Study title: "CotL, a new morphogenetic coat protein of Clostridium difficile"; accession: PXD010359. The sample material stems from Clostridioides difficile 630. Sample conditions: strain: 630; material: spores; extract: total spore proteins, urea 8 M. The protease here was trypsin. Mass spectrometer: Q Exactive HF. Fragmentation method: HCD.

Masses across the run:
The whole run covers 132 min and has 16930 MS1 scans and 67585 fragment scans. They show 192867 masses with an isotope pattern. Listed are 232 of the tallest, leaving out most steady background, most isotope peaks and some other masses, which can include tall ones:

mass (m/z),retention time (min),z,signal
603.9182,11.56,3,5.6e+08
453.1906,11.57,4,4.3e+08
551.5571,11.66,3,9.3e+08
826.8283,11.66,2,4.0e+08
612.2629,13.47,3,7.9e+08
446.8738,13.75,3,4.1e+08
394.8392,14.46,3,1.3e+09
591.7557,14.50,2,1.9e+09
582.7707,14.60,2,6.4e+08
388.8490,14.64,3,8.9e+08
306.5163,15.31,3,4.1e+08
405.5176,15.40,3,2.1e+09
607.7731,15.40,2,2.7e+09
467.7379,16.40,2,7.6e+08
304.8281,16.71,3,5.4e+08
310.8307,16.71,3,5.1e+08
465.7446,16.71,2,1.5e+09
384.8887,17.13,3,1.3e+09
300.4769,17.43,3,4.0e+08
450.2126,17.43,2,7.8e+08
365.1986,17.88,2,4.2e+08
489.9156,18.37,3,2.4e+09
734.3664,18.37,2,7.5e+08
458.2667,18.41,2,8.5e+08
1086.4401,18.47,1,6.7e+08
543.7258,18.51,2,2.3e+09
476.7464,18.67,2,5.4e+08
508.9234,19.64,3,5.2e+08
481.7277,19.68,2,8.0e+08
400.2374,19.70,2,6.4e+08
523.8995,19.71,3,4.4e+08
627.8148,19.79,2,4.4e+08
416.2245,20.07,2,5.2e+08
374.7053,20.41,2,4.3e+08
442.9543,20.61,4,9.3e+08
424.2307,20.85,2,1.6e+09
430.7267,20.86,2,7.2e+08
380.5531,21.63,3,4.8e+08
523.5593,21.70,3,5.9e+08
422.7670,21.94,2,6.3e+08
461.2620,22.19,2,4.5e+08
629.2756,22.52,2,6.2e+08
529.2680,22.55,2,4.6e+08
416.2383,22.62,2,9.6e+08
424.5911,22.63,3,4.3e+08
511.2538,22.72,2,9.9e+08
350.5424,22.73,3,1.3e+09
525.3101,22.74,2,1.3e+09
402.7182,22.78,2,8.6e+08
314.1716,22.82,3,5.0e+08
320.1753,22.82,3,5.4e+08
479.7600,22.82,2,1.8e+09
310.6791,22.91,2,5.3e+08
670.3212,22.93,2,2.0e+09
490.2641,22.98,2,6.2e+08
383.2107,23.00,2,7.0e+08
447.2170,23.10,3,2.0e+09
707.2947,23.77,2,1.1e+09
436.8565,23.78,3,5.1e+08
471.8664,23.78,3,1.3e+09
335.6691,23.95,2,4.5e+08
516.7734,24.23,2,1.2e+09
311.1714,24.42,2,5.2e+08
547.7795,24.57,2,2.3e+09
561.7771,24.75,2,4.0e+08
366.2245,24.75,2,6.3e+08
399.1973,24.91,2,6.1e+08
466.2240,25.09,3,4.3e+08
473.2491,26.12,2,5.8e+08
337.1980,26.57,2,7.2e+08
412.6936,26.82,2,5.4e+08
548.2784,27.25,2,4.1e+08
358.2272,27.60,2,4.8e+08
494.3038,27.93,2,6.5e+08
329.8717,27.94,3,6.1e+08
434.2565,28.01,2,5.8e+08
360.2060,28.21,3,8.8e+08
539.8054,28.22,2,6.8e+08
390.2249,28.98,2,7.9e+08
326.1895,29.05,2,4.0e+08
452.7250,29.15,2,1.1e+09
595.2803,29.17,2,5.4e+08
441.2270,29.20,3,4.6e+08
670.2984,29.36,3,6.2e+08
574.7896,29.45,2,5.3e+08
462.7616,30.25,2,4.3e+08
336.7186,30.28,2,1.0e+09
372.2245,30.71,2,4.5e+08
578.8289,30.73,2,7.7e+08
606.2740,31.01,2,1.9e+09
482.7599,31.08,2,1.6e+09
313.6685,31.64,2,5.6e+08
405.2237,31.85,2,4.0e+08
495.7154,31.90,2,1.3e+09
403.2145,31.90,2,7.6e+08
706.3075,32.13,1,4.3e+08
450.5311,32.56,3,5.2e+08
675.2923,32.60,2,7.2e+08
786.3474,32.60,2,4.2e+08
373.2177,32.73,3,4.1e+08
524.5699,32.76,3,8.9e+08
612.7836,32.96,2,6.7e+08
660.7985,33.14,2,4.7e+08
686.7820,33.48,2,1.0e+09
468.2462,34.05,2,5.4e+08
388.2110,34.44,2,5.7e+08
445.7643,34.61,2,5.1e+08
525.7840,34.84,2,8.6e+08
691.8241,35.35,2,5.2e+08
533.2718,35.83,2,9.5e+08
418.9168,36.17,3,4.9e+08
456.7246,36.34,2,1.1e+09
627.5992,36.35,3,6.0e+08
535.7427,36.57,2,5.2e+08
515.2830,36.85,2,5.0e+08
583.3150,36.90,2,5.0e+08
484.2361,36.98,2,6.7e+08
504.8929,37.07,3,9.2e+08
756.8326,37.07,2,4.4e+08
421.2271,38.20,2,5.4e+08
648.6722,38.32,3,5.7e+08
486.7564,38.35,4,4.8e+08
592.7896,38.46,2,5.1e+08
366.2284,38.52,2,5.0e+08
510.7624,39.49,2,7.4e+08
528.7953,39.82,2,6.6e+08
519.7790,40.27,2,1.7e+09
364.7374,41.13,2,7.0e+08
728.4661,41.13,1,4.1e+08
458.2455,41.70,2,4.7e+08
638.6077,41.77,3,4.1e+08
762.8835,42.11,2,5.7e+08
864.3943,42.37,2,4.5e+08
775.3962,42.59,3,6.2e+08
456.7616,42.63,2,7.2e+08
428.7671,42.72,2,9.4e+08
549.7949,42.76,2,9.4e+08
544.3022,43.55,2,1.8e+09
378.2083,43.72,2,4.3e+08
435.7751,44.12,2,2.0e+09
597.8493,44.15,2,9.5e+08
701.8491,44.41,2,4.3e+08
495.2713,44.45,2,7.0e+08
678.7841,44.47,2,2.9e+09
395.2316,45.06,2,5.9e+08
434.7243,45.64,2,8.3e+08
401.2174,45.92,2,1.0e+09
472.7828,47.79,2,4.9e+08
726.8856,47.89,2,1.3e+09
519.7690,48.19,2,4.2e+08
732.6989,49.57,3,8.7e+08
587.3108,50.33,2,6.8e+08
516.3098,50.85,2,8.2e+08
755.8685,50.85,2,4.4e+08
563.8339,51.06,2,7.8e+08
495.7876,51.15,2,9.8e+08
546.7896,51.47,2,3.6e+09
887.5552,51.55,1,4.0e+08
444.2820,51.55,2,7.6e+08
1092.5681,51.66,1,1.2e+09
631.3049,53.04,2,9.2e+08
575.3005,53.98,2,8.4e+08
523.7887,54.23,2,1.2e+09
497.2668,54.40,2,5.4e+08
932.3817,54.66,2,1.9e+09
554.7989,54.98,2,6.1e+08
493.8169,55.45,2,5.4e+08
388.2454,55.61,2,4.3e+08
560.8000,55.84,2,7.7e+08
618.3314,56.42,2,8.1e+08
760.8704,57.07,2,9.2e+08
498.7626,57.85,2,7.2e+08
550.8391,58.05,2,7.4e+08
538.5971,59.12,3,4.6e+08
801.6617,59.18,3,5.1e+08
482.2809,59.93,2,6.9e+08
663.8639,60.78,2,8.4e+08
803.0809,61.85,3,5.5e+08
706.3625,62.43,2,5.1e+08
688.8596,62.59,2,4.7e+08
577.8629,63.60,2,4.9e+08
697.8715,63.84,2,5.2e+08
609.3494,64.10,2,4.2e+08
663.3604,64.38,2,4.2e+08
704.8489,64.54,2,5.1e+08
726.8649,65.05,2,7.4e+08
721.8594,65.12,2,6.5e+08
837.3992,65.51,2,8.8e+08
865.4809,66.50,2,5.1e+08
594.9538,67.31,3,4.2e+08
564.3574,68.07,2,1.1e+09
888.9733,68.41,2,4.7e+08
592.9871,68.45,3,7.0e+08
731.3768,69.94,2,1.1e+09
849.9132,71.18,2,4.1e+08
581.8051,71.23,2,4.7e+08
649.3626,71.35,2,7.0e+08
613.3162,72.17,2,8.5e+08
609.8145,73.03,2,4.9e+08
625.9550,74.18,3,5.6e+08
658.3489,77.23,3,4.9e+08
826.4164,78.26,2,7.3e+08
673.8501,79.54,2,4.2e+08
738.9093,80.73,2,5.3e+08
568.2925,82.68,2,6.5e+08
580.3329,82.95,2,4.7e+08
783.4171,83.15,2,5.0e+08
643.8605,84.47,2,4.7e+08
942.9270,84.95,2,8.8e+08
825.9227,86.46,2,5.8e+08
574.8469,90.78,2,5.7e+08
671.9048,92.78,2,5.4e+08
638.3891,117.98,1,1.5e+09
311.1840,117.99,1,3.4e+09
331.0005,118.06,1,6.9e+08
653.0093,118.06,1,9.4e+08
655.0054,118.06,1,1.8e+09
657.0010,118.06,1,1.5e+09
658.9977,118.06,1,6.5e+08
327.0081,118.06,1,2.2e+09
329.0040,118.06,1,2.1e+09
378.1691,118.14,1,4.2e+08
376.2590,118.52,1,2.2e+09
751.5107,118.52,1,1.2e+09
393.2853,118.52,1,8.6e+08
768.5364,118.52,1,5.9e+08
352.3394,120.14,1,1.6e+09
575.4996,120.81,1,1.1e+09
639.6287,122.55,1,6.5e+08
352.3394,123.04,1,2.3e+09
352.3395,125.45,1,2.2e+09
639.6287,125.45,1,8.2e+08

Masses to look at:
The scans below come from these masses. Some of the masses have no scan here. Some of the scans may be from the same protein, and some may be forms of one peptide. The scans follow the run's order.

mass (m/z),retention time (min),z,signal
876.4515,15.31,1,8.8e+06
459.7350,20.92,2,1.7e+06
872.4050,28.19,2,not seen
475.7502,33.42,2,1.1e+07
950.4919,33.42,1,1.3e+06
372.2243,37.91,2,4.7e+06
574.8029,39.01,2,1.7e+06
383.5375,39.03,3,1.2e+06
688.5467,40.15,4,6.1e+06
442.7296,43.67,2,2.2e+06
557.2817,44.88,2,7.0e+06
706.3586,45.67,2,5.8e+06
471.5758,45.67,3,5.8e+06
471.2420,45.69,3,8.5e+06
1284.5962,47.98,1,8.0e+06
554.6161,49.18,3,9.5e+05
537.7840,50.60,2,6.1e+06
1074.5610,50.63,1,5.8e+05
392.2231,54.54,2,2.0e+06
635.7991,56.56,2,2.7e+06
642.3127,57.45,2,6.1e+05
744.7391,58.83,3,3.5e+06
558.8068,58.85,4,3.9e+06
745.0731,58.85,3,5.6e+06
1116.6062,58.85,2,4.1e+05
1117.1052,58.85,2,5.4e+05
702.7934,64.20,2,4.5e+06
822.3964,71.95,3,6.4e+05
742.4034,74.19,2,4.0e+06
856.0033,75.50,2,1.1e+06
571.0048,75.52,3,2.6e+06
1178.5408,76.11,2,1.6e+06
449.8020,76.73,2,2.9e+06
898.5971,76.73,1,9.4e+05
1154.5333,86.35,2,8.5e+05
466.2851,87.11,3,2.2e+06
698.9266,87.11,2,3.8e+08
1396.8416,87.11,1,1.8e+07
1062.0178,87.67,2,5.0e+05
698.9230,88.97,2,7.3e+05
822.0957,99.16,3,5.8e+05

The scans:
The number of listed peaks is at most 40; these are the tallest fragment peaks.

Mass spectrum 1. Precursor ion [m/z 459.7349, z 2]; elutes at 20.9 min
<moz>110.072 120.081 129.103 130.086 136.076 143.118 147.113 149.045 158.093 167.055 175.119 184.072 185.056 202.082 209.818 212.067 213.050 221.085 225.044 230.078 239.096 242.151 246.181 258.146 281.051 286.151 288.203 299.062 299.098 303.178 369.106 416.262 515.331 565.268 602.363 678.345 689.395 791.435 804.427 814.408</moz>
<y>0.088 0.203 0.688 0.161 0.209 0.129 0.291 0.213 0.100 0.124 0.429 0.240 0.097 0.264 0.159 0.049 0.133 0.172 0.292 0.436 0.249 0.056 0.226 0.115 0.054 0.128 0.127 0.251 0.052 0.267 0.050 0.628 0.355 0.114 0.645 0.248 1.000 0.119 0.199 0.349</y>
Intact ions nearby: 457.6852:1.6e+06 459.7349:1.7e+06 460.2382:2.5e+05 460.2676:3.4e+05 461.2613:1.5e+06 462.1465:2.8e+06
Fragment annotation:
175.119 y1
303.178 y2
416.262 y3
515.331 y4
602.363 y5
689.395 y6
804.427 y7
230.078 b2
158.093 y1-NH3
286.151 y2-NH3
212.067 b2-H2O
213.050 b2-NH3
299.098 b3-H2O
202.082 a2
242.151 int. LQ
Sequences that fit:
1. NDSSVLQR 99%

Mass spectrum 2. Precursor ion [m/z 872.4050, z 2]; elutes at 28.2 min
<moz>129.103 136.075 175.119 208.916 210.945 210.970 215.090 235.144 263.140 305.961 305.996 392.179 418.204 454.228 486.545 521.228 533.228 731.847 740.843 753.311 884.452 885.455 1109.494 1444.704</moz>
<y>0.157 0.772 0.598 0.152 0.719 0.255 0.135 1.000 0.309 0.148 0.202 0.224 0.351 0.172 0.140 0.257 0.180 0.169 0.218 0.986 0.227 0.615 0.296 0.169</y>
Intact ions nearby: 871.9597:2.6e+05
Fragment annotation:
175.119 y1
418.204 y3
533.228 y4
753.311 y6
1109.494 y9
740.843 y12(2+)
263.140 b2
392.179 b3
521.228 b4
235.144 a2
136.075 imm Y
Sequences that fit:
1. YVEELNNKGYDQDR picked at isotope +1 99%

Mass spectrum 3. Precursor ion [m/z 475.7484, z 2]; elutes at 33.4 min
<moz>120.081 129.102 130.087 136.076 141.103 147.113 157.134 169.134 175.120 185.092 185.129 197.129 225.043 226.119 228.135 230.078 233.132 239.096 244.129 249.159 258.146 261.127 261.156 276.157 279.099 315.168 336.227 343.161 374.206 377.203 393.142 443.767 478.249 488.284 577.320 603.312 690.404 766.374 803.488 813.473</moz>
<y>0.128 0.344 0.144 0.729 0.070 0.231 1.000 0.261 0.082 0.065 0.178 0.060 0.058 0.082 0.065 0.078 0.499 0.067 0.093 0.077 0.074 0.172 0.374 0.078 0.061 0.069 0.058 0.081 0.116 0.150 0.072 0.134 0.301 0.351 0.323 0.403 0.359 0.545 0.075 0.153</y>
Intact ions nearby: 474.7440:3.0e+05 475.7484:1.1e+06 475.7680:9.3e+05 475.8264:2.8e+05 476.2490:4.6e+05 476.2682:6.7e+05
Fragment annotation:
147.113 y1
261.156 y2
488.284 y5
603.312 y6
766.374 y7
185.129 b2
129.102 y1-H2O
130.087 y1-NH3
244.129 y2-NH3
157.134 a2
228.135 int. IN
230.078 int. DGG
279.099 int. YD
343.161 int. DGGI
393.142 int. YDGG
136.076 imm Y
Sequences that fit:
1. ALYDGGINK 85%
Probably mixed in: M(ox)LIVTTEK [z=2] - b2 261.127, y2 276.157, y3 377.203, y4 478.249, y5 577.320, y6 690.404, y7 803.488

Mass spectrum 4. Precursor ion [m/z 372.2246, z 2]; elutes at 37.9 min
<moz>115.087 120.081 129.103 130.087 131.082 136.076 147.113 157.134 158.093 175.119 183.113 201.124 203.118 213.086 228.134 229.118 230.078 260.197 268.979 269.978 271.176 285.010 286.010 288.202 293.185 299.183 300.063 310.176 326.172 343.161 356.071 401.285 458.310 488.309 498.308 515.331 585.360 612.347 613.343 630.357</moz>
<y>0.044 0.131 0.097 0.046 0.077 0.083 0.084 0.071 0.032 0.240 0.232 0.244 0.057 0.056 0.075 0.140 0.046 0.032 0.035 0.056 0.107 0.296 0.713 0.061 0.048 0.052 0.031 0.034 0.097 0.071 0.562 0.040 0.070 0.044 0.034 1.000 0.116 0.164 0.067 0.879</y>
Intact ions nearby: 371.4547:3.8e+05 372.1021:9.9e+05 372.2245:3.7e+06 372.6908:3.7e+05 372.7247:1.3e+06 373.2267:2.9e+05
Fragment annotation:
175.119 y1
288.202 y2
401.285 y3
458.310 y4
515.331 y5
630.357 y6
229.118 b2
343.161 b4
158.093 y1-NH3
271.176 y2-NH3
498.308 y5-NH3
612.347 y6-H2O
201.124 a2
228.134 int. GGL
230.078 int. DGG
Sequences that fit:
1. LDGGLIR 99%

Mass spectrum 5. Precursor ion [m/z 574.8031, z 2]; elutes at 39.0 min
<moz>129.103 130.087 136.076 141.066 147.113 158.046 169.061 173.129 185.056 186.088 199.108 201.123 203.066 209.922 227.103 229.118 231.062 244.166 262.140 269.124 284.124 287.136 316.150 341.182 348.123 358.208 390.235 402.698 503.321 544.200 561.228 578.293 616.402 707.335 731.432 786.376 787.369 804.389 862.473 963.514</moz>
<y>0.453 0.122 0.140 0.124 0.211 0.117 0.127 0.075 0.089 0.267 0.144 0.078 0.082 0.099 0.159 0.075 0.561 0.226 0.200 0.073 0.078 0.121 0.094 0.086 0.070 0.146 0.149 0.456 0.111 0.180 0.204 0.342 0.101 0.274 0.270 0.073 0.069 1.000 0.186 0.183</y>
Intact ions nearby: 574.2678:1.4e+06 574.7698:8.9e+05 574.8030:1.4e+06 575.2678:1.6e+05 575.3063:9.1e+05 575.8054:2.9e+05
Fragment annotation:
147.113 y1
262.140 y2
390.235 y3
503.321 y4
616.402 y5
731.432 y6
862.473 y7
963.514 y8
186.088 b2
287.136 b3
129.103 y1-H2O
130.087 y1-NH3
169.061 b2-NH3
269.124 b3-H2O
348.123 int. TMD
Sequences that fit:
1. ANTMDLLKDK 99%

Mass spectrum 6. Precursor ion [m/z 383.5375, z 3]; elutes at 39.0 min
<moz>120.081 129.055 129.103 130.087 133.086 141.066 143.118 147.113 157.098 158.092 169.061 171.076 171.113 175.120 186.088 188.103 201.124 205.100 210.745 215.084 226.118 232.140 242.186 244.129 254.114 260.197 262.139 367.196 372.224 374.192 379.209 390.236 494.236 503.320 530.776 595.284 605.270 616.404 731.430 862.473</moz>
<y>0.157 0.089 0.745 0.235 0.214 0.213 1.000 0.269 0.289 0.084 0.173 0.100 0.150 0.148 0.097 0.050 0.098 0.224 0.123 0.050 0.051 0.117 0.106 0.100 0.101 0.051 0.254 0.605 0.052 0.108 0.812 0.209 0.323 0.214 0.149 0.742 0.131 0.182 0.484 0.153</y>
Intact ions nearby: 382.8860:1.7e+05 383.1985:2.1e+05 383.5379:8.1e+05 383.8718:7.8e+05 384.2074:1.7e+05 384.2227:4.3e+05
The same neutral mass as scan 5, in a different charge state and at about the same time. Recurring here: scan 5's b2, y1, y2, y3, y4, y5, y6 and y7.
Fragment annotation:
147.113 y1
262.139 y2
390.236 y3
503.320 y4
616.404 y5
731.430 y6
862.473 y7
186.088 b2
129.103 y1-H2O
130.087 y1-NH3
244.129 y2-H2O
372.224 y3-H2O
530.776 y9-NH3(2+)
169.061 b2-NH3
158.092 a2
Sequences that fit:
1. ANTMDLLKDK 99%

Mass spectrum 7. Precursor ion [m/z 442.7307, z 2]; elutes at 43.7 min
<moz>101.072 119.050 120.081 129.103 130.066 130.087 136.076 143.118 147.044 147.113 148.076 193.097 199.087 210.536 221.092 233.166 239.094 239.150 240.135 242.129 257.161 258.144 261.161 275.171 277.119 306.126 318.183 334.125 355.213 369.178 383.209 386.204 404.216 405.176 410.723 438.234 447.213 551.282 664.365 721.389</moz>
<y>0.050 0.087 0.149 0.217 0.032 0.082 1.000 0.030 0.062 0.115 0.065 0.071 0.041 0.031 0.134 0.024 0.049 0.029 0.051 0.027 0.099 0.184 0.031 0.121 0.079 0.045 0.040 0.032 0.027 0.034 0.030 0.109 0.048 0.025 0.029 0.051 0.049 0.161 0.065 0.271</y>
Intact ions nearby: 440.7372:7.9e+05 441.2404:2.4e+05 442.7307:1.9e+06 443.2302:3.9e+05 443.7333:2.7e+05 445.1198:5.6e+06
Fragment annotation:
147.113 y1
275.171 y2
404.216 y3
551.282 y4
664.365 y5
721.389 y6
221.092 b2
129.103 y1-H2O
130.087 y1-NH3
257.161 y2-H2O
258.144 y2-NH3
386.204 y3-H2O
193.097 a2
233.166 int. LF-CO
261.161 int. LF
277.119 int. FE
318.183 int. GLF
405.176 int. FEQ
101.072 imm Q
120.081 imm F
136.076 imm Y
Sequences that fit:
1. YGLFEQK 99%

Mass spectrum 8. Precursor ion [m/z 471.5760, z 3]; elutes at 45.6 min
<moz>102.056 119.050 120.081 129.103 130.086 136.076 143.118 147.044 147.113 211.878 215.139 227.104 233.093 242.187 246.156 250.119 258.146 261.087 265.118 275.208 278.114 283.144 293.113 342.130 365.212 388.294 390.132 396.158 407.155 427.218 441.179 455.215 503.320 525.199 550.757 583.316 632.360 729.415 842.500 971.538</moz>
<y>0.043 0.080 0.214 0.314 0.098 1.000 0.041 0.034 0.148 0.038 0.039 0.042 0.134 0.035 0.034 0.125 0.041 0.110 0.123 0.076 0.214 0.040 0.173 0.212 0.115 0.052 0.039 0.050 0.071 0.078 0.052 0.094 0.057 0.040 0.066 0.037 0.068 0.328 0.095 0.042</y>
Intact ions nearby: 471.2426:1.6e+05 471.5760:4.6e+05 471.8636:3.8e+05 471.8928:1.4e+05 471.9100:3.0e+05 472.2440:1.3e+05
Fragment annotation:
147.113 y1
275.208 y2
388.294 y3
503.320 y4
632.360 y5
729.415 y6
365.212 y6(2+)
842.500 y7
971.538 y8
278.114 b2
441.179 b3
129.103 y1-H2O
130.086 y1-NH3
261.087 b2-NH3
250.119 a2
227.104 int. PE
242.187 int. IK
265.118 int. YE-CO
293.113 int. YE
342.130 int. PED
407.155 int. NYE
455.215 int. LPED
102.056 imm E
136.076 imm Y
Sequences that fit:
1. YNYELPEDIKK picked at isotope +1 99%

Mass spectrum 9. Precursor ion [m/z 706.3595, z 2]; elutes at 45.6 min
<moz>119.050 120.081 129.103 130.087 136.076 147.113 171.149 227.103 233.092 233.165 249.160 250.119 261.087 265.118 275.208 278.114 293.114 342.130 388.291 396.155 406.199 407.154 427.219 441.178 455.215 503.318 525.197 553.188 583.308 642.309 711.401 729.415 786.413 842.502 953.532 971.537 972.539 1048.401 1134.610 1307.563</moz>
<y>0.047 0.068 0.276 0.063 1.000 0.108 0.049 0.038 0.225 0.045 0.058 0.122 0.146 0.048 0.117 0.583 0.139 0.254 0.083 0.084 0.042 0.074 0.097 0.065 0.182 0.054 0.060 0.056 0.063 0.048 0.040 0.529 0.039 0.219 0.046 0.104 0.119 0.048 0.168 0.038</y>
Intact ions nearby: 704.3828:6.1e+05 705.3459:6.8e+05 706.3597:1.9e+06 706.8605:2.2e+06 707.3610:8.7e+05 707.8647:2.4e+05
Fragment annotation:
147.113 y1
275.208 y2
388.291 y3
503.318 y4
729.415 y6
842.502 y7
971.537 y8
1134.610 y9
278.114 b2
441.178 b3
129.103 y1-H2O
130.087 y1-NH3
711.401 y6-H2O
953.532 y8-H2O
261.087 b2-NH3
553.188 b4-NH3
250.119 a2
227.103 int. PE
265.118 int. YE-CO
293.114 int. YE
342.130 int. PED
406.199 int. YEL
407.154 int. NYE
455.215 int. LPED
583.308 int. PEDIK
136.076 imm Y
972.539 y8 isotope
Sequences that fit:
1. YNYELPEDIKK 99%

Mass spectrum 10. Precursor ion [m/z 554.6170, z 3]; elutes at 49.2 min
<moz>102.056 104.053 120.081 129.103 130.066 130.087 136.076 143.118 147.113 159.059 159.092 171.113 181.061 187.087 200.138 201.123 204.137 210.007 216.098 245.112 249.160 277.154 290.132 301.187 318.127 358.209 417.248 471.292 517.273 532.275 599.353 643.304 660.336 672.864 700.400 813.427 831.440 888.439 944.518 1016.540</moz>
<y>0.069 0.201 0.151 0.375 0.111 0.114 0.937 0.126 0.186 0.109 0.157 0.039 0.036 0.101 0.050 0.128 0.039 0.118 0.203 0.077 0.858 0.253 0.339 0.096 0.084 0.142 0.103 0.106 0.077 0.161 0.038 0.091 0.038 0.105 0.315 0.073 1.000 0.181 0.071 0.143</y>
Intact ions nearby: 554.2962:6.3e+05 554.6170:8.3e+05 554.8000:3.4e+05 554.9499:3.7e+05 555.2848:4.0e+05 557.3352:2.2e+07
Fragment annotation:
147.113 y1
417.248 y4
532.275 y5
660.336 y6
888.439 y8
1016.540 y9
672.864 y12(2+)
318.127 b2
129.103 y1-H2O
130.087 y1-NH3
643.304 y6-NH3
290.132 a2
104.053 imm M
159.092 imm W
Sequences that fit:
1. MWTNIKDIQN(deam)GNVK 98%

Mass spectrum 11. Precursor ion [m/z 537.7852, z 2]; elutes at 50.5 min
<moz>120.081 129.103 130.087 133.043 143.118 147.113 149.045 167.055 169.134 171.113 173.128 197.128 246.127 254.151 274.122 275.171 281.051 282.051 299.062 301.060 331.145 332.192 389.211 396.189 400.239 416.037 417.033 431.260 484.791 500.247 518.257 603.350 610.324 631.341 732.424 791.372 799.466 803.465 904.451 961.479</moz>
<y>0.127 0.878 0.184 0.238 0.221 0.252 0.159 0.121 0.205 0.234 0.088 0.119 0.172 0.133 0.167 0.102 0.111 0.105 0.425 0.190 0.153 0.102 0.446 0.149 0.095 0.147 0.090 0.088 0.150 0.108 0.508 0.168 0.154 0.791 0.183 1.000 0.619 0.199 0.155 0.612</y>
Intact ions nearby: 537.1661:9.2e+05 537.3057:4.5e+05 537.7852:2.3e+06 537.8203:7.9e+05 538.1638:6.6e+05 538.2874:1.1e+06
Fragment annotation:
147.113 y1
275.171 y3
332.192 y4
389.211 y5
518.257 y6
631.341 y7
791.372 y8
396.189 y8(2+)
904.451 y9
961.479 y10
171.113 b2
129.103 y1-H2O
130.087 y1-NH3
500.247 y6-H2O
143.118 a2
246.127 int. LC(cam)-CO
274.122 int. LC(cam)
331.145 int. GLC(cam)
133.043 imm C(cam)
Sequences that fit:
1. LGLC(cam)LEGGGAK 99%

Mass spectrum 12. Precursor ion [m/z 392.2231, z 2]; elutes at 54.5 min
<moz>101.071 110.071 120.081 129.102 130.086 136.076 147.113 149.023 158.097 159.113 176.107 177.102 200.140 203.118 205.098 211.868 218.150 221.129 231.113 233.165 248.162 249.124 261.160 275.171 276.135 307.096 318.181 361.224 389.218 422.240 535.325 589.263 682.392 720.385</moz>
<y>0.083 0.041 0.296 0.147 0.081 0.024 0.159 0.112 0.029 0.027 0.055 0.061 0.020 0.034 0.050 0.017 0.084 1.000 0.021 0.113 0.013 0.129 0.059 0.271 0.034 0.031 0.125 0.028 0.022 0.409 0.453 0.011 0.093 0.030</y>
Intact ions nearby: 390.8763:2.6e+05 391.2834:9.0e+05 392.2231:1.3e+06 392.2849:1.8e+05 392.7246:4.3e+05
Fragment annotation:
147.113 y1
218.150 y2
275.171 y3
422.240 y4
535.325 y5
682.392 y6
249.124 b2
129.102 y1-H2O
130.086 y1-NH3
200.140 y2-H2O
231.113 b2-H2O
221.129 a2
177.102 int. FG-CO
205.098 int. FG
233.165 int. FI-CO
261.160 int. FI
276.135 int. FGA
318.181 int. IFG
389.218 int. IFGA
120.081 imm F
Sequences that fit:
1. TFIFGAK 99%

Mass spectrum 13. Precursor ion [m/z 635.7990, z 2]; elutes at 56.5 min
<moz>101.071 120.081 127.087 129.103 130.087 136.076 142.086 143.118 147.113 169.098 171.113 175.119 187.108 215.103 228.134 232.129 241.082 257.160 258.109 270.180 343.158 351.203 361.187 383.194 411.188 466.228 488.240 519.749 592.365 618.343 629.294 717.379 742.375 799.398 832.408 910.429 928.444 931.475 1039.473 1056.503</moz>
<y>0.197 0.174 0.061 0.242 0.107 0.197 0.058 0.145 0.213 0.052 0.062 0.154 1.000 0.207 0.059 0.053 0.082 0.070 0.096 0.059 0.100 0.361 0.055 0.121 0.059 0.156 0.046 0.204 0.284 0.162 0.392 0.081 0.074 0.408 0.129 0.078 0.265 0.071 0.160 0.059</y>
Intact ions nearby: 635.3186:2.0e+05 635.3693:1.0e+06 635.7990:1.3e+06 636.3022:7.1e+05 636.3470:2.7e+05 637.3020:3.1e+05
Fragment annotation:
147.113 y1
351.203 y3
466.228 y4
629.294 y5
742.375 y6
799.398 y7
928.444 y8
1056.503 y9
215.103 b2
343.158 b3
129.103 y1-H2O
130.087 y1-NH3
910.429 y8-H2O
1039.473 y9-NH3
519.749 y9-H2O(2+)
187.108 a2
143.118 int. GI-CO
171.113 int. GI
228.134 int. VQ
258.109 int. QE
101.071 imm Q
120.081 imm F
136.076 imm Y
Sequences that fit:
1. DVQEGIYDGFK 99%

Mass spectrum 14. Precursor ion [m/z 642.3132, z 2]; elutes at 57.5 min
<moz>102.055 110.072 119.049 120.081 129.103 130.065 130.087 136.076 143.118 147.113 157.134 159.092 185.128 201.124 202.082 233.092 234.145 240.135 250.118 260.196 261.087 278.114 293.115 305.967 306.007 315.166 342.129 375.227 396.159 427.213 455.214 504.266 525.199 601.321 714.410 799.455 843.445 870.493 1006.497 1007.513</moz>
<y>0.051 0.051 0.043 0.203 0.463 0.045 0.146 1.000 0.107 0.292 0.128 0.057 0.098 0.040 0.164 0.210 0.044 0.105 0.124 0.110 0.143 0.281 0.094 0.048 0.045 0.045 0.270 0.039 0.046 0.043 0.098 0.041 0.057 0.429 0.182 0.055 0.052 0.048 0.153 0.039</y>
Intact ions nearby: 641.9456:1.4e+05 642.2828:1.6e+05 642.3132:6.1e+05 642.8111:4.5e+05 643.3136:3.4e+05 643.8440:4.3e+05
Compared with scan 9, this peptide measures about 128.09 Da lighter. Shared peaks include that scan's b2 and y1. Shifted by that mass: scan 9's y3 to 260.196 (y2 here), y4 to 375.227 (y3 here), y6 to 601.321 (y5 here), y7 to 714.410 (y6 here), y8 to 843.445 (y7 here).
Fragment annotation:
147.113 y1
260.196 y2
375.227 y3
504.266 y4
601.321 y5
714.410 y6
843.445 y7
1006.497 y8
278.114 b2
129.103 y1-H2O
130.087 y1-NH3
261.087 b2-NH3
250.118 a2
293.115 int. YE
342.129 int. PED
455.214 int. LPED
102.055 imm E
136.076 imm Y
Sequences that fit:
1. YNYELPEDIK 99%

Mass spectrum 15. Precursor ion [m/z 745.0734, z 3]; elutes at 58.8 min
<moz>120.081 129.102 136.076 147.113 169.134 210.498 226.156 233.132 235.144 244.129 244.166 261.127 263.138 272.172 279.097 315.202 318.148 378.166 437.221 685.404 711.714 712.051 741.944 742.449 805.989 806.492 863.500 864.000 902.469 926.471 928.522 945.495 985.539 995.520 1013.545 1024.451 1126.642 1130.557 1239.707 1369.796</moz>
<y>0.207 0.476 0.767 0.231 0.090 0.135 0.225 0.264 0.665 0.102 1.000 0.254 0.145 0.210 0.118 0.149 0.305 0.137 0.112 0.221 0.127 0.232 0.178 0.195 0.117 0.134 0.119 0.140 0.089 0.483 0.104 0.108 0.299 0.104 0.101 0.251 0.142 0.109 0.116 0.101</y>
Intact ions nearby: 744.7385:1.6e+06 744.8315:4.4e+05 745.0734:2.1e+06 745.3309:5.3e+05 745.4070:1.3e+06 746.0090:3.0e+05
Fragment annotation:
147.113 y1
244.166 y2
315.202 y3
902.469 y8
1369.796 y12
685.404 y12(2+)
741.944 y13(2+)
805.989 y14(2+)
863.500 y15(2+)
985.539 y17(2+)
711.714 y18(3+)
263.138 b2
378.166 b3
129.102 y1-H2O
226.156 y2-H2O
235.144 a2
244.129 int. DK
279.097 int. YD
120.081 imm F
136.076 imm Y
712.051 y18(3+) isotope
742.449 y13(2+) isotope
806.492 y14(2+) isotope
864.000 y15(2+) isotope
Sequences that fit:
1. VYDEDKIIVVRPNTQFAPK picked at isotope +1 99%

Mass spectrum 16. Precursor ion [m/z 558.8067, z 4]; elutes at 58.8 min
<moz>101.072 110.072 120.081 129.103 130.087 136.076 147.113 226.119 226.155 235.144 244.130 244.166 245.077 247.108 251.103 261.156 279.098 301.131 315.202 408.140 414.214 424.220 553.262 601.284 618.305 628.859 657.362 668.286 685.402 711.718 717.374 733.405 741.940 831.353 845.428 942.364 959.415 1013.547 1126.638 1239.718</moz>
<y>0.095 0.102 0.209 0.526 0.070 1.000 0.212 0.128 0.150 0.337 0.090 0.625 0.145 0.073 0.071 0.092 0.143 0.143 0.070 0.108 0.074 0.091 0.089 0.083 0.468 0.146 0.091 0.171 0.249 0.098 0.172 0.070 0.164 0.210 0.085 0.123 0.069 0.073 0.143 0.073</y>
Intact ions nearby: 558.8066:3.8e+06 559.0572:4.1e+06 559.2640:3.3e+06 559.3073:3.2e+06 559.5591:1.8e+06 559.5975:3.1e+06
Fragment annotation:
147.113 y1
244.166 y2
315.202 y3
628.859 y11(2+)
685.402 y12(2+)
741.940 y13(2+)
657.362 y17(3+)
711.718 y18(3+)
129.103 y1-H2O
130.087 y1-NH3
226.155 y2-H2O
235.144 a2
244.130 int. DK
245.077 int. DE
251.103 int. YD-CO
279.098 int. YD
408.140 int. YDE
101.072 imm Q
120.081 imm F
136.076 imm Y
Sequences that fit:
1. VYDEDKIIVVRPNTQFAPK 90%
Probably mixed in: HYLFGVQYDEYNK [z=3] - y2 261.156, b2 301.131, b3 414.214, y3 424.220, y4 553.262, b5 618.305, y5 668.286, b6 717.374, y6 831.353, b7 845.428, y7 959.415

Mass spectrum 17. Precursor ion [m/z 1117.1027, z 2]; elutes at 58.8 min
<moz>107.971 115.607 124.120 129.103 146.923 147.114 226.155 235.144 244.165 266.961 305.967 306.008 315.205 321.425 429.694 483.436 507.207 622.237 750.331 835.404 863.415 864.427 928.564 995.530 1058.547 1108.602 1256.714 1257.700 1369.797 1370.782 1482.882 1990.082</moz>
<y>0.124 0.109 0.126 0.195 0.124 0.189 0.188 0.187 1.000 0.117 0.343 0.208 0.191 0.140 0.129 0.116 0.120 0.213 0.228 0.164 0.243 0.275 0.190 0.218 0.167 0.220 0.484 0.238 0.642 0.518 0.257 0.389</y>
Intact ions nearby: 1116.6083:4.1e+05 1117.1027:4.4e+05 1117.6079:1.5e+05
Fragment annotation:
147.114 y1
244.165 y2
315.205 y3
1256.714 y11
1369.797 y12
1482.882 y13
507.207 b4
622.237 b5
750.331 b6
863.415 b7
129.103 y1-H2O
226.155 y2-H2O
1058.547 b9-NH3
235.144 a2
Sequences that fit:
1. VYDEDKIIVVRPNTQFAPK picked at isotope +1 90%

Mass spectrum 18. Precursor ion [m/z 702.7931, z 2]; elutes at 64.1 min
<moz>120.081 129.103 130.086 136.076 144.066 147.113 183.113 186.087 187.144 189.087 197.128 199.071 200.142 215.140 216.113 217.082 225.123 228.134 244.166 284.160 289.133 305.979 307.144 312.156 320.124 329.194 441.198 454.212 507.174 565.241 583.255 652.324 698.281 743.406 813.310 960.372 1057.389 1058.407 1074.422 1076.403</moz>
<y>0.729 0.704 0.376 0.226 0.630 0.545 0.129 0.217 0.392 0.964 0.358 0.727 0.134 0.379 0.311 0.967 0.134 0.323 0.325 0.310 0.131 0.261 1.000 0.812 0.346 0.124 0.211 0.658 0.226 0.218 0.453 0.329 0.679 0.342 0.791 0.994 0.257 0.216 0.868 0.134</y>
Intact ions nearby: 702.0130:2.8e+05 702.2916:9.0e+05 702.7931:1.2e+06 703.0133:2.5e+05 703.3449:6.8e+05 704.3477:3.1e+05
Fragment annotation:
147.113 y1
307.144 y2
454.212 y3
583.255 y4
698.281 y5
813.310 y6
960.372 y7
1074.422 y8
217.082 b2
129.103 y1-H2O
130.086 y1-NH3
289.133 y2-H2O
565.241 y4-H2O
1057.389 y8-NH3
199.071 b2-H2O
312.156 b3-H2O
189.087 a2
187.144 int. TL-CO
197.128 int. TL-H2O
215.140 int. TL
228.134 int. LN
507.174 int. FDDE
120.081 imm F
Sequences that fit:
1. DTLNFDDEFC(cam)K picked at isotope +1 99%

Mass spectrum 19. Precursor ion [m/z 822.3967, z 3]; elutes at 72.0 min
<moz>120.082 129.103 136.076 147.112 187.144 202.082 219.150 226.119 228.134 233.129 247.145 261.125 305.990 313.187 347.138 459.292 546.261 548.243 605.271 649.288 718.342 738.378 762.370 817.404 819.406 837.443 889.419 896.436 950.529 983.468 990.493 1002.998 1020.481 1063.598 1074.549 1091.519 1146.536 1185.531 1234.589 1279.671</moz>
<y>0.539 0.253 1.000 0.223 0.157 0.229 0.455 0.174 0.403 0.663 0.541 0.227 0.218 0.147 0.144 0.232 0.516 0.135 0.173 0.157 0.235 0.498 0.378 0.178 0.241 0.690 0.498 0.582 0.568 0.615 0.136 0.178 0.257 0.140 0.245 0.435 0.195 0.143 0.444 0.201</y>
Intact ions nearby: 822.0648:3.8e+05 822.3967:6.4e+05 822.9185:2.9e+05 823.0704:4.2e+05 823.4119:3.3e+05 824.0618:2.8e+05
Fragment annotation:
147.112 y1
896.436 y8
983.468 y9
1146.536 y10
605.271 b5
718.342 b6
819.406 b7
1020.481 b9
1091.519 b10
546.261 b10(2+)
129.103 y1-H2O
889.419 b8-NH3
202.082 int. SN
228.134 int. LN
120.082 imm F
136.076 imm Y
Sequences that fit:
1. RDFGELTSNALNYSGSYEEALK picked at isotope +1 90%

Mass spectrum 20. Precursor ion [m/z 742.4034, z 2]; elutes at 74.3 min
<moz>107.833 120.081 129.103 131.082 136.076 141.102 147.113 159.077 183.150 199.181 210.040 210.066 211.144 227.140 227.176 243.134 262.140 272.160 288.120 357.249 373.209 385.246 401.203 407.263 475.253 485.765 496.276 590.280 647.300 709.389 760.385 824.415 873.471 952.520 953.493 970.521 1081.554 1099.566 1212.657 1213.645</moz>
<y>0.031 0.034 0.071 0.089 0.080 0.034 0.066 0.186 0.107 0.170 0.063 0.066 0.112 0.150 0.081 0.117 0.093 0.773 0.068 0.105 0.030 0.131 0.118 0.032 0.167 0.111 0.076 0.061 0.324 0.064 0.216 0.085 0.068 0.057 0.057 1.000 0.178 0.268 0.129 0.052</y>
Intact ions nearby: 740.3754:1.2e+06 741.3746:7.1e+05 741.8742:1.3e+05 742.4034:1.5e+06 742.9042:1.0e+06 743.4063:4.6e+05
Fragment annotation:
147.113 y1
262.140 y2
475.253 y4
590.280 y5
647.300 y6
760.385 y7
873.471 y8
970.521 y9
485.765 y9(2+)
1099.566 y10
1212.657 y11
159.077 b2
272.160 b3
385.246 b4
129.103 y1-H2O
952.520 y9-H2O
953.493 y9-NH3
1081.554 y10-H2O
496.276 b5-H2O
131.082 a2
357.249 a4
183.150 int. PL-CO
199.181 int. LI-CO
211.144 int. PL
227.176 int. LI
243.134 int. IE
Sequences that fit:
1. SALIEPLIGDNVDK 99%

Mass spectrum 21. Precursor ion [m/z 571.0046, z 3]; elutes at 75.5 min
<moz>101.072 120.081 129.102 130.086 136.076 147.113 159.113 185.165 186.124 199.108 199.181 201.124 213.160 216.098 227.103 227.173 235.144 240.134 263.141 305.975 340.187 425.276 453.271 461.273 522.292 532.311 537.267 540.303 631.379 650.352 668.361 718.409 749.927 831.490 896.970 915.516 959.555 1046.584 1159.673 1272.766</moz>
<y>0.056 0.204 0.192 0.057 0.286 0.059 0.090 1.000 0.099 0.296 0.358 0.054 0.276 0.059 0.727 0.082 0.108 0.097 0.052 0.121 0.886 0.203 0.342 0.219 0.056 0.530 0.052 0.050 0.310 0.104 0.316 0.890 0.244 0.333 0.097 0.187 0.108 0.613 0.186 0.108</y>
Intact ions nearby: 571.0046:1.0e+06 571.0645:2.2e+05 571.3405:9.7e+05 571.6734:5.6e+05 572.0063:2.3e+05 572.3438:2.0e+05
Fragment annotation:
147.113 y1
461.273 y3
532.311 y4
631.379 y5
718.409 y6
831.490 y7
959.555 y8
1046.584 y9
1159.673 y10
1272.766 y11
749.927 y13(2+)
213.160 b2
129.102 y1-H2O
130.086 y1-NH3
185.165 a2
199.108 int. PE-CO
201.124 int. IS
216.098 int. SQ
227.103 int. PE
340.187 int. LPE
453.271 int. LPEL
540.303 int. PELIS
668.361 int. PELISQ
101.072 imm Q
Sequences that fit:
1. VLPELISQLSVAK(cam)EK 60%
2. VLPELISQLSVAKE(cam)K 15%
Localization is not certain.

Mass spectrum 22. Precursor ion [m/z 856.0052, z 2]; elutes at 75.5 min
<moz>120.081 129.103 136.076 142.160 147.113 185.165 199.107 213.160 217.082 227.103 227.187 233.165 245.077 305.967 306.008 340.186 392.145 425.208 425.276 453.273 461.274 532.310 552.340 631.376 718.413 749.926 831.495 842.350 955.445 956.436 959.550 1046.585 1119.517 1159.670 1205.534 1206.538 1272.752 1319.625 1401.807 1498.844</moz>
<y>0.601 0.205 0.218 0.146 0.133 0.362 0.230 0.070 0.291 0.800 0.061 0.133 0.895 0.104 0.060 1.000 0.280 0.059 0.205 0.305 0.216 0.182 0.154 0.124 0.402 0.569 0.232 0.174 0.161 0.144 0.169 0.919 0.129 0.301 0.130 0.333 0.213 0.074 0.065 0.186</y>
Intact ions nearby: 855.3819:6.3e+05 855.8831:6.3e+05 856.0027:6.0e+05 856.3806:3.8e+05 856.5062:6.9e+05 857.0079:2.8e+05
Fragment annotation:
147.113 y1
461.274 y3
532.310 y4
631.376 y5
718.413 y6
831.495 y7
959.550 y8
1046.585 y9
1159.670 y10
1272.752 y11
1401.807 y12
1498.844 y13
749.926 y13(2+)
213.160 b2
552.340 b5
129.103 y1-H2O
185.165 a2
340.186 int. LPE
453.273 int. LPEL
Sequences that fit:
1. VLPELISQLSVAK(cam)EK 55%
2. VLPELISQLSVAKE(cam)K 15%
Localization is not certain.

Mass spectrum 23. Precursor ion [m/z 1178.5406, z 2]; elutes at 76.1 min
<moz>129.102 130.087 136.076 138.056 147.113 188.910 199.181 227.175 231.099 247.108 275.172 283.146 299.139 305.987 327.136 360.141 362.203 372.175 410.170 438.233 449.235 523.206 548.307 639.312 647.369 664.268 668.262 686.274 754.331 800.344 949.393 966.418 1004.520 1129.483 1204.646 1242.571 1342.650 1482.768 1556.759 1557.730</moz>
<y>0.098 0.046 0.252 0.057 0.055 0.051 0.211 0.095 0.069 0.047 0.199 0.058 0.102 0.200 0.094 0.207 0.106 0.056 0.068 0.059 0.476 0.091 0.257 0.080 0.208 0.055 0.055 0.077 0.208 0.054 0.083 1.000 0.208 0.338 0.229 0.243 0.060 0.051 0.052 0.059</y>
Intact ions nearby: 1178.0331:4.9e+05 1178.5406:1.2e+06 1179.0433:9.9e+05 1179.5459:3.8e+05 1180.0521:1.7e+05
Fragment annotation:
147.113 y1
275.172 y3
438.233 y4
639.312 y6
754.331 y7
966.418 y9
1129.483 y10
1242.571 y11
327.136 b2
686.274 b5
129.102 y1-H2O
130.087 y1-NH3
949.393 y9-NH3
410.170 b3-H2O
668.262 b5-H2O
299.139 a2
231.099 int. TE
360.141 int. TEE
372.175 int. EEI
523.206 int. YTEE
136.076 imm Y
Sequences that fit:
1. YYTEEISQVLYPDDSNYAGK picked at isotope +1 98%

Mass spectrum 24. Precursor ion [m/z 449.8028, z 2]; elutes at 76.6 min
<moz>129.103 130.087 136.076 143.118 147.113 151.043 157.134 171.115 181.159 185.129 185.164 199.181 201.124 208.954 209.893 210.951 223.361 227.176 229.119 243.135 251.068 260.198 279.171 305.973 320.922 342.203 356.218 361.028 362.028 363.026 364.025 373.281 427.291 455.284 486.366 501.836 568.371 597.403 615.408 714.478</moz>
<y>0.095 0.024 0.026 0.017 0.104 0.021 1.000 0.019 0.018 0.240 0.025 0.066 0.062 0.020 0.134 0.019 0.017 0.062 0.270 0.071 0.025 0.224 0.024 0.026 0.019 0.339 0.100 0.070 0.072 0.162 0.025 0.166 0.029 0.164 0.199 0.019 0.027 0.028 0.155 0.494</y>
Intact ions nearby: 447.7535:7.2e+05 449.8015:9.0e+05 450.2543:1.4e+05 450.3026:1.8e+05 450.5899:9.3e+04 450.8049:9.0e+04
Fragment annotation:
147.113 y1
260.198 y2
373.281 y3
486.366 y4
615.408 y5
714.478 y6
185.129 b2
129.103 y1-H2O
130.087 y1-NH3
597.403 y5-H2O
157.134 a2
199.181 int. IL-CO
201.124 int. VE-CO
227.176 int. IL
229.119 int. VE
243.135 int. EI
342.203 int. IVE
356.218 int. EIL
455.284 int. IVEI
Sequences that fit:
1. AIVEILLK 98%

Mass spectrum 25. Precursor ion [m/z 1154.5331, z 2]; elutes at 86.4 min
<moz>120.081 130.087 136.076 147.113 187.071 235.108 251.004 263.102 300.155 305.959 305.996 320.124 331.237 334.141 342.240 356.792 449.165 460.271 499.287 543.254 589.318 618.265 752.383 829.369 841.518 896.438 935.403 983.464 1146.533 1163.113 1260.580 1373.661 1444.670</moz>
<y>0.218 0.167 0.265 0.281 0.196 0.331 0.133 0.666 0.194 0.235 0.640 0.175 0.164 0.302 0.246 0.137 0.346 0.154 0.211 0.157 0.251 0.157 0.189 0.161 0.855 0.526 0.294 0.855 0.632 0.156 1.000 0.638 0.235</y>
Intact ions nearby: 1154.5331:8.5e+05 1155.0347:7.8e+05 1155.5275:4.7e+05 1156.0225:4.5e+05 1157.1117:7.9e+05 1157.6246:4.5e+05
Fragment annotation:
147.113 y1
331.237 y3
460.271 y4
589.318 y5
752.383 y6
896.438 y8
983.464 y9
1146.533 y10
1260.580 y11
1373.661 y12
1444.670 y13
263.102 b2
320.124 b3
449.165 b4
935.403 b9
130.087 y1-NH3
235.108 a2
187.071 int. GE
300.155 int. GEL
334.141 int. FGE
120.081 imm F
136.076 imm Y
Sequences that fit:
1. DFGELTSNALNYSGSYEEALK 99%

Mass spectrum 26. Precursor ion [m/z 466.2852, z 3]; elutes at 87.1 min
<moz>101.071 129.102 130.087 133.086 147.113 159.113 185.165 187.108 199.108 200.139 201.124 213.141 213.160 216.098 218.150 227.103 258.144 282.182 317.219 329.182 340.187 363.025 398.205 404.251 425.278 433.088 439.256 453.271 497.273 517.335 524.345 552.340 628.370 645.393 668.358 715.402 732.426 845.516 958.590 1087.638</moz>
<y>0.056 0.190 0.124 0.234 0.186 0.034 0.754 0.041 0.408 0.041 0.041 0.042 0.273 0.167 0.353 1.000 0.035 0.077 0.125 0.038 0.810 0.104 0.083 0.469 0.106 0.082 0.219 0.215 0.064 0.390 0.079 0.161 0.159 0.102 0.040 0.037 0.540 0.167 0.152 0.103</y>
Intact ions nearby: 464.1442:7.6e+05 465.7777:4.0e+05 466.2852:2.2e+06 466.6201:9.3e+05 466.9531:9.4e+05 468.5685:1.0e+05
Fragment annotation:
147.113 y1
218.150 y2
317.219 y3
159.113 y3(2+)
404.251 y4
517.335 y5
645.393 y6
732.426 y7
845.516 y8
958.590 y9
1087.638 y10
213.160 b2
439.256 b4
552.340 b5
129.102 y1-H2O
130.087 y1-NH3
200.139 y2-H2O
201.124 y2-NH3
628.370 y6-NH3
715.402 y7-NH3
185.165 a2
524.345 a5
187.108 int. SV
199.108 int. PE-CO
216.098 int. SQ
227.103 int. PE
258.144 int. SVA
329.182 int. ISQ
340.187 int. LPE
453.271 int. LPEL
668.358 int. PELISQ
101.071 imm Q
Sequences that fit:
1. VLPELISQLSVAK 99%

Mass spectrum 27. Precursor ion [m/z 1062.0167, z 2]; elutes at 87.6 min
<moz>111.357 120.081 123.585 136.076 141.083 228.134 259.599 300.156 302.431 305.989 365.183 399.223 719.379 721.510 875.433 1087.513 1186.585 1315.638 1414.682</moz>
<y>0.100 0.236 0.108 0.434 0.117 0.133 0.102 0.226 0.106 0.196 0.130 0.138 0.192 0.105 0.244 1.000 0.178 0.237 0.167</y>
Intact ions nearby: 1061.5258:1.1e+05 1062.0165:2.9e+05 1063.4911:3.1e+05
Fragment annotation:
875.433 y7
1087.513 y9
1186.585 y10
1315.638 y11
1414.682 y12
228.134 int. QV
120.081 imm F
136.076 imm Y
Sequences that fit:
1. FVNGYQVEVPDNWLTEGR 90%

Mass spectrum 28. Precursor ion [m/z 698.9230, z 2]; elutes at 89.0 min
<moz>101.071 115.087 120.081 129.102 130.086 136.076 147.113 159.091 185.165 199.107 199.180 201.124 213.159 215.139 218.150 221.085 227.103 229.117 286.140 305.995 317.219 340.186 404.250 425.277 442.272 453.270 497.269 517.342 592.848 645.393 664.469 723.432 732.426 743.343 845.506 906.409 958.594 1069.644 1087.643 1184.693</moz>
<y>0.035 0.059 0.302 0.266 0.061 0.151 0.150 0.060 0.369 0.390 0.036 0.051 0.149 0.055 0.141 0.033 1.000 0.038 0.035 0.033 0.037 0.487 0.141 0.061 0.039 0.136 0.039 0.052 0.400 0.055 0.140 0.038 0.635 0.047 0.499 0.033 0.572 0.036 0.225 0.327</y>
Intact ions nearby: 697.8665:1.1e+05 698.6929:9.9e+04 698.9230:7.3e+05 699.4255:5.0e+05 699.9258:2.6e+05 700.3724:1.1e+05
Same neutral mass as scan 26, at another charge, but 2 min later. Shared peaks include scan 26's y2, y3, y4, y6, y7, y8, y9 and y10.
Fragment annotation:
147.113 y1
218.150 y2
317.219 y3
404.250 y4
645.393 y6
732.426 y7
845.506 y8
958.594 y9
1087.643 y10
1184.693 y11
592.848 y11(2+)
213.159 b2
129.102 y1-H2O
130.086 y1-NH3
201.124 y2-NH3
185.165 a2
199.107 int. PE-CO
227.103 int. PE
340.186 int. LPE
453.270 int. LPEL
101.071 imm Q
Sequences that fit:
1. VLPELISQLSVAK 99%

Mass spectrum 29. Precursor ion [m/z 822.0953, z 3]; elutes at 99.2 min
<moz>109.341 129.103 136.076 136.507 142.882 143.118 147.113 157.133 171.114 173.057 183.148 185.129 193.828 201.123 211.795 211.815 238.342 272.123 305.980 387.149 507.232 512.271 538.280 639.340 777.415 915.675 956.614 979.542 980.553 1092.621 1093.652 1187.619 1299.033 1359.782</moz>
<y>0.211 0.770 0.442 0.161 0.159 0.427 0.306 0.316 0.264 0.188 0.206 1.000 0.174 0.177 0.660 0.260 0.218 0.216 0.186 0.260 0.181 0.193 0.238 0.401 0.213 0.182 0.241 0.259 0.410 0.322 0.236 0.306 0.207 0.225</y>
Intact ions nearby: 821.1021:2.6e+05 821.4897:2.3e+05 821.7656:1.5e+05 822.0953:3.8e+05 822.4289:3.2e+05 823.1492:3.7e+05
Fragment annotation: no ion series assigned
Sequences that fit: no confident match

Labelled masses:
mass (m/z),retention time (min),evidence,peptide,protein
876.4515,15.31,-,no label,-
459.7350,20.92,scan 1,NDSSVLQR,glgP
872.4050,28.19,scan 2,YVEELNNKGYDQDR picked at isotope +1,glgP
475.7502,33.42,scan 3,ALYDGGINK,"Phospholipase, patatin family (Q18D71)"
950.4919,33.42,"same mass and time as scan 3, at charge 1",ALYDGGINK,"Phospholipase, patatin family (Q18D71)"
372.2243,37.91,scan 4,LDGGLIR,"Phospholipase, patatin family (Q18D71)"
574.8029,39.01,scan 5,ANTMDLLKDK,fur
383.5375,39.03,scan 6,ANTMDLLKDK,fur
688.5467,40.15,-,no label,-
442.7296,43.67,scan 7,YGLFEQK,glgP
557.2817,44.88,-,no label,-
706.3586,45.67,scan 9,YNYELPEDIKK,"Phospholipase, patatin family (Q18D71)"
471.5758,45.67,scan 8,YNYELPEDIKK picked at isotope +1,"Phospholipase, patatin family (Q18D71)"
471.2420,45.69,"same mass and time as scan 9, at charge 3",YNYELPEDIKK,"Phospholipase, patatin family (Q18D71)"
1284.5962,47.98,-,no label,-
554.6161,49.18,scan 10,MWTNIKDIQN(deam)GNVK,"Phospholipase, patatin family (Q18D71)"
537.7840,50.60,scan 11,LGLC(cam)LEGGGAK,"Phospholipase, patatin family (Q18D71)"
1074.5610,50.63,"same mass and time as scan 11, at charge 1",LGLC(cam)LEGGGAK,"Phospholipase, patatin family (Q18D71)"
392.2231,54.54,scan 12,TFIFGAK,glgP
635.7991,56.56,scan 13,DVQEGIYDGFK,"Phospholipase, patatin family (Q18D71)"
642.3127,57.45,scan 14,YNYELPEDIK,"Phospholipase, patatin family (Q18D71)"
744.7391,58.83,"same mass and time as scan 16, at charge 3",VYDEDKIIVVRPNTQFAPK,"Phospholipase, patatin family (Q18D71)"
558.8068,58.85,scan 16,VYDEDKIIVVRPNTQFAPK,"Phospholipase, patatin family (Q18D71)"
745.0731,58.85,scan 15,VYDEDKIIVVRPNTQFAPK picked at isotope +1,"Phospholipase, patatin family (Q18D71)"
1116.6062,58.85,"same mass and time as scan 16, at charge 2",VYDEDKIIVVRPNTQFAPK,"Phospholipase, patatin family (Q18D71)"
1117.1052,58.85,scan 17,VYDEDKIIVVRPNTQFAPK picked at isotope +1,"Phospholipase, patatin family (Q18D71)"
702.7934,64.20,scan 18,DTLNFDDEFC(cam)K picked at isotope +1,"Phospholipase, patatin family (Q18D71)"
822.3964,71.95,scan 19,RDFGELTSNALNYSGSYEEALK picked at isotope +1,glgP
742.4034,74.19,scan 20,SALIEPLIGDNVDK,"Phospholipase, patatin family (Q18D71)"
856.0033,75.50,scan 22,VLPELISQLSVAK(cam)EK (uncertain),"etfA3, if the peptide is right"
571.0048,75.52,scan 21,VLPELISQLSVAK(cam)EK (uncertain),"etfA3, if the peptide is right"
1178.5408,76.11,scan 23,YYTEEISQVLYPDDSNYAGK picked at isotope +1,glgP
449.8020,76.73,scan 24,AIVEILLK,fur
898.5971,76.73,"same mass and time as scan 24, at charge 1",AIVEILLK,fur
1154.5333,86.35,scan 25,DFGELTSNALNYSGSYEEALK,glgP
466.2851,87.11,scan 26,VLPELISQLSVAK,etfA3
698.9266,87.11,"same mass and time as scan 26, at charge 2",VLPELISQLSVAK,etfA3
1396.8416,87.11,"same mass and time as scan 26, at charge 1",VLPELISQLSVAK,etfA3
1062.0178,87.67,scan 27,FVNGYQVEVPDNWLTEGR,glgP
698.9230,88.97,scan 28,VLPELISQLSVAK,etfA3
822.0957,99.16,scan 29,no label,-

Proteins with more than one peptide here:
- Scans 1, 2, 7, 12, 19, 23, 25 and 27: 8 peptides of Alpha-1,4 glucan phosphorylase (glgP, Q18A78). These scans cover residues 148-172, 241-262, 265-284, 397-410, 509-516 and 585-591 of its 813 residues.
- Scans 3, 4, 8, 9, 10, 11, 13, 14, 15, 16, 17, 18 and 20: 10 peptides of Phospholipase, patatin family (CD630_03300, Q18D71). These scans cover residues 3-13, 23-31, 59-72, 154-185 and 193-233 of its 250 residues.
- Scans 5, 6 and 24: 2 peptides of Transcriptional regulator, Fur family (fur, Q18BE9). These scans cover residues 2-11 and 25-32 of its 152 residues.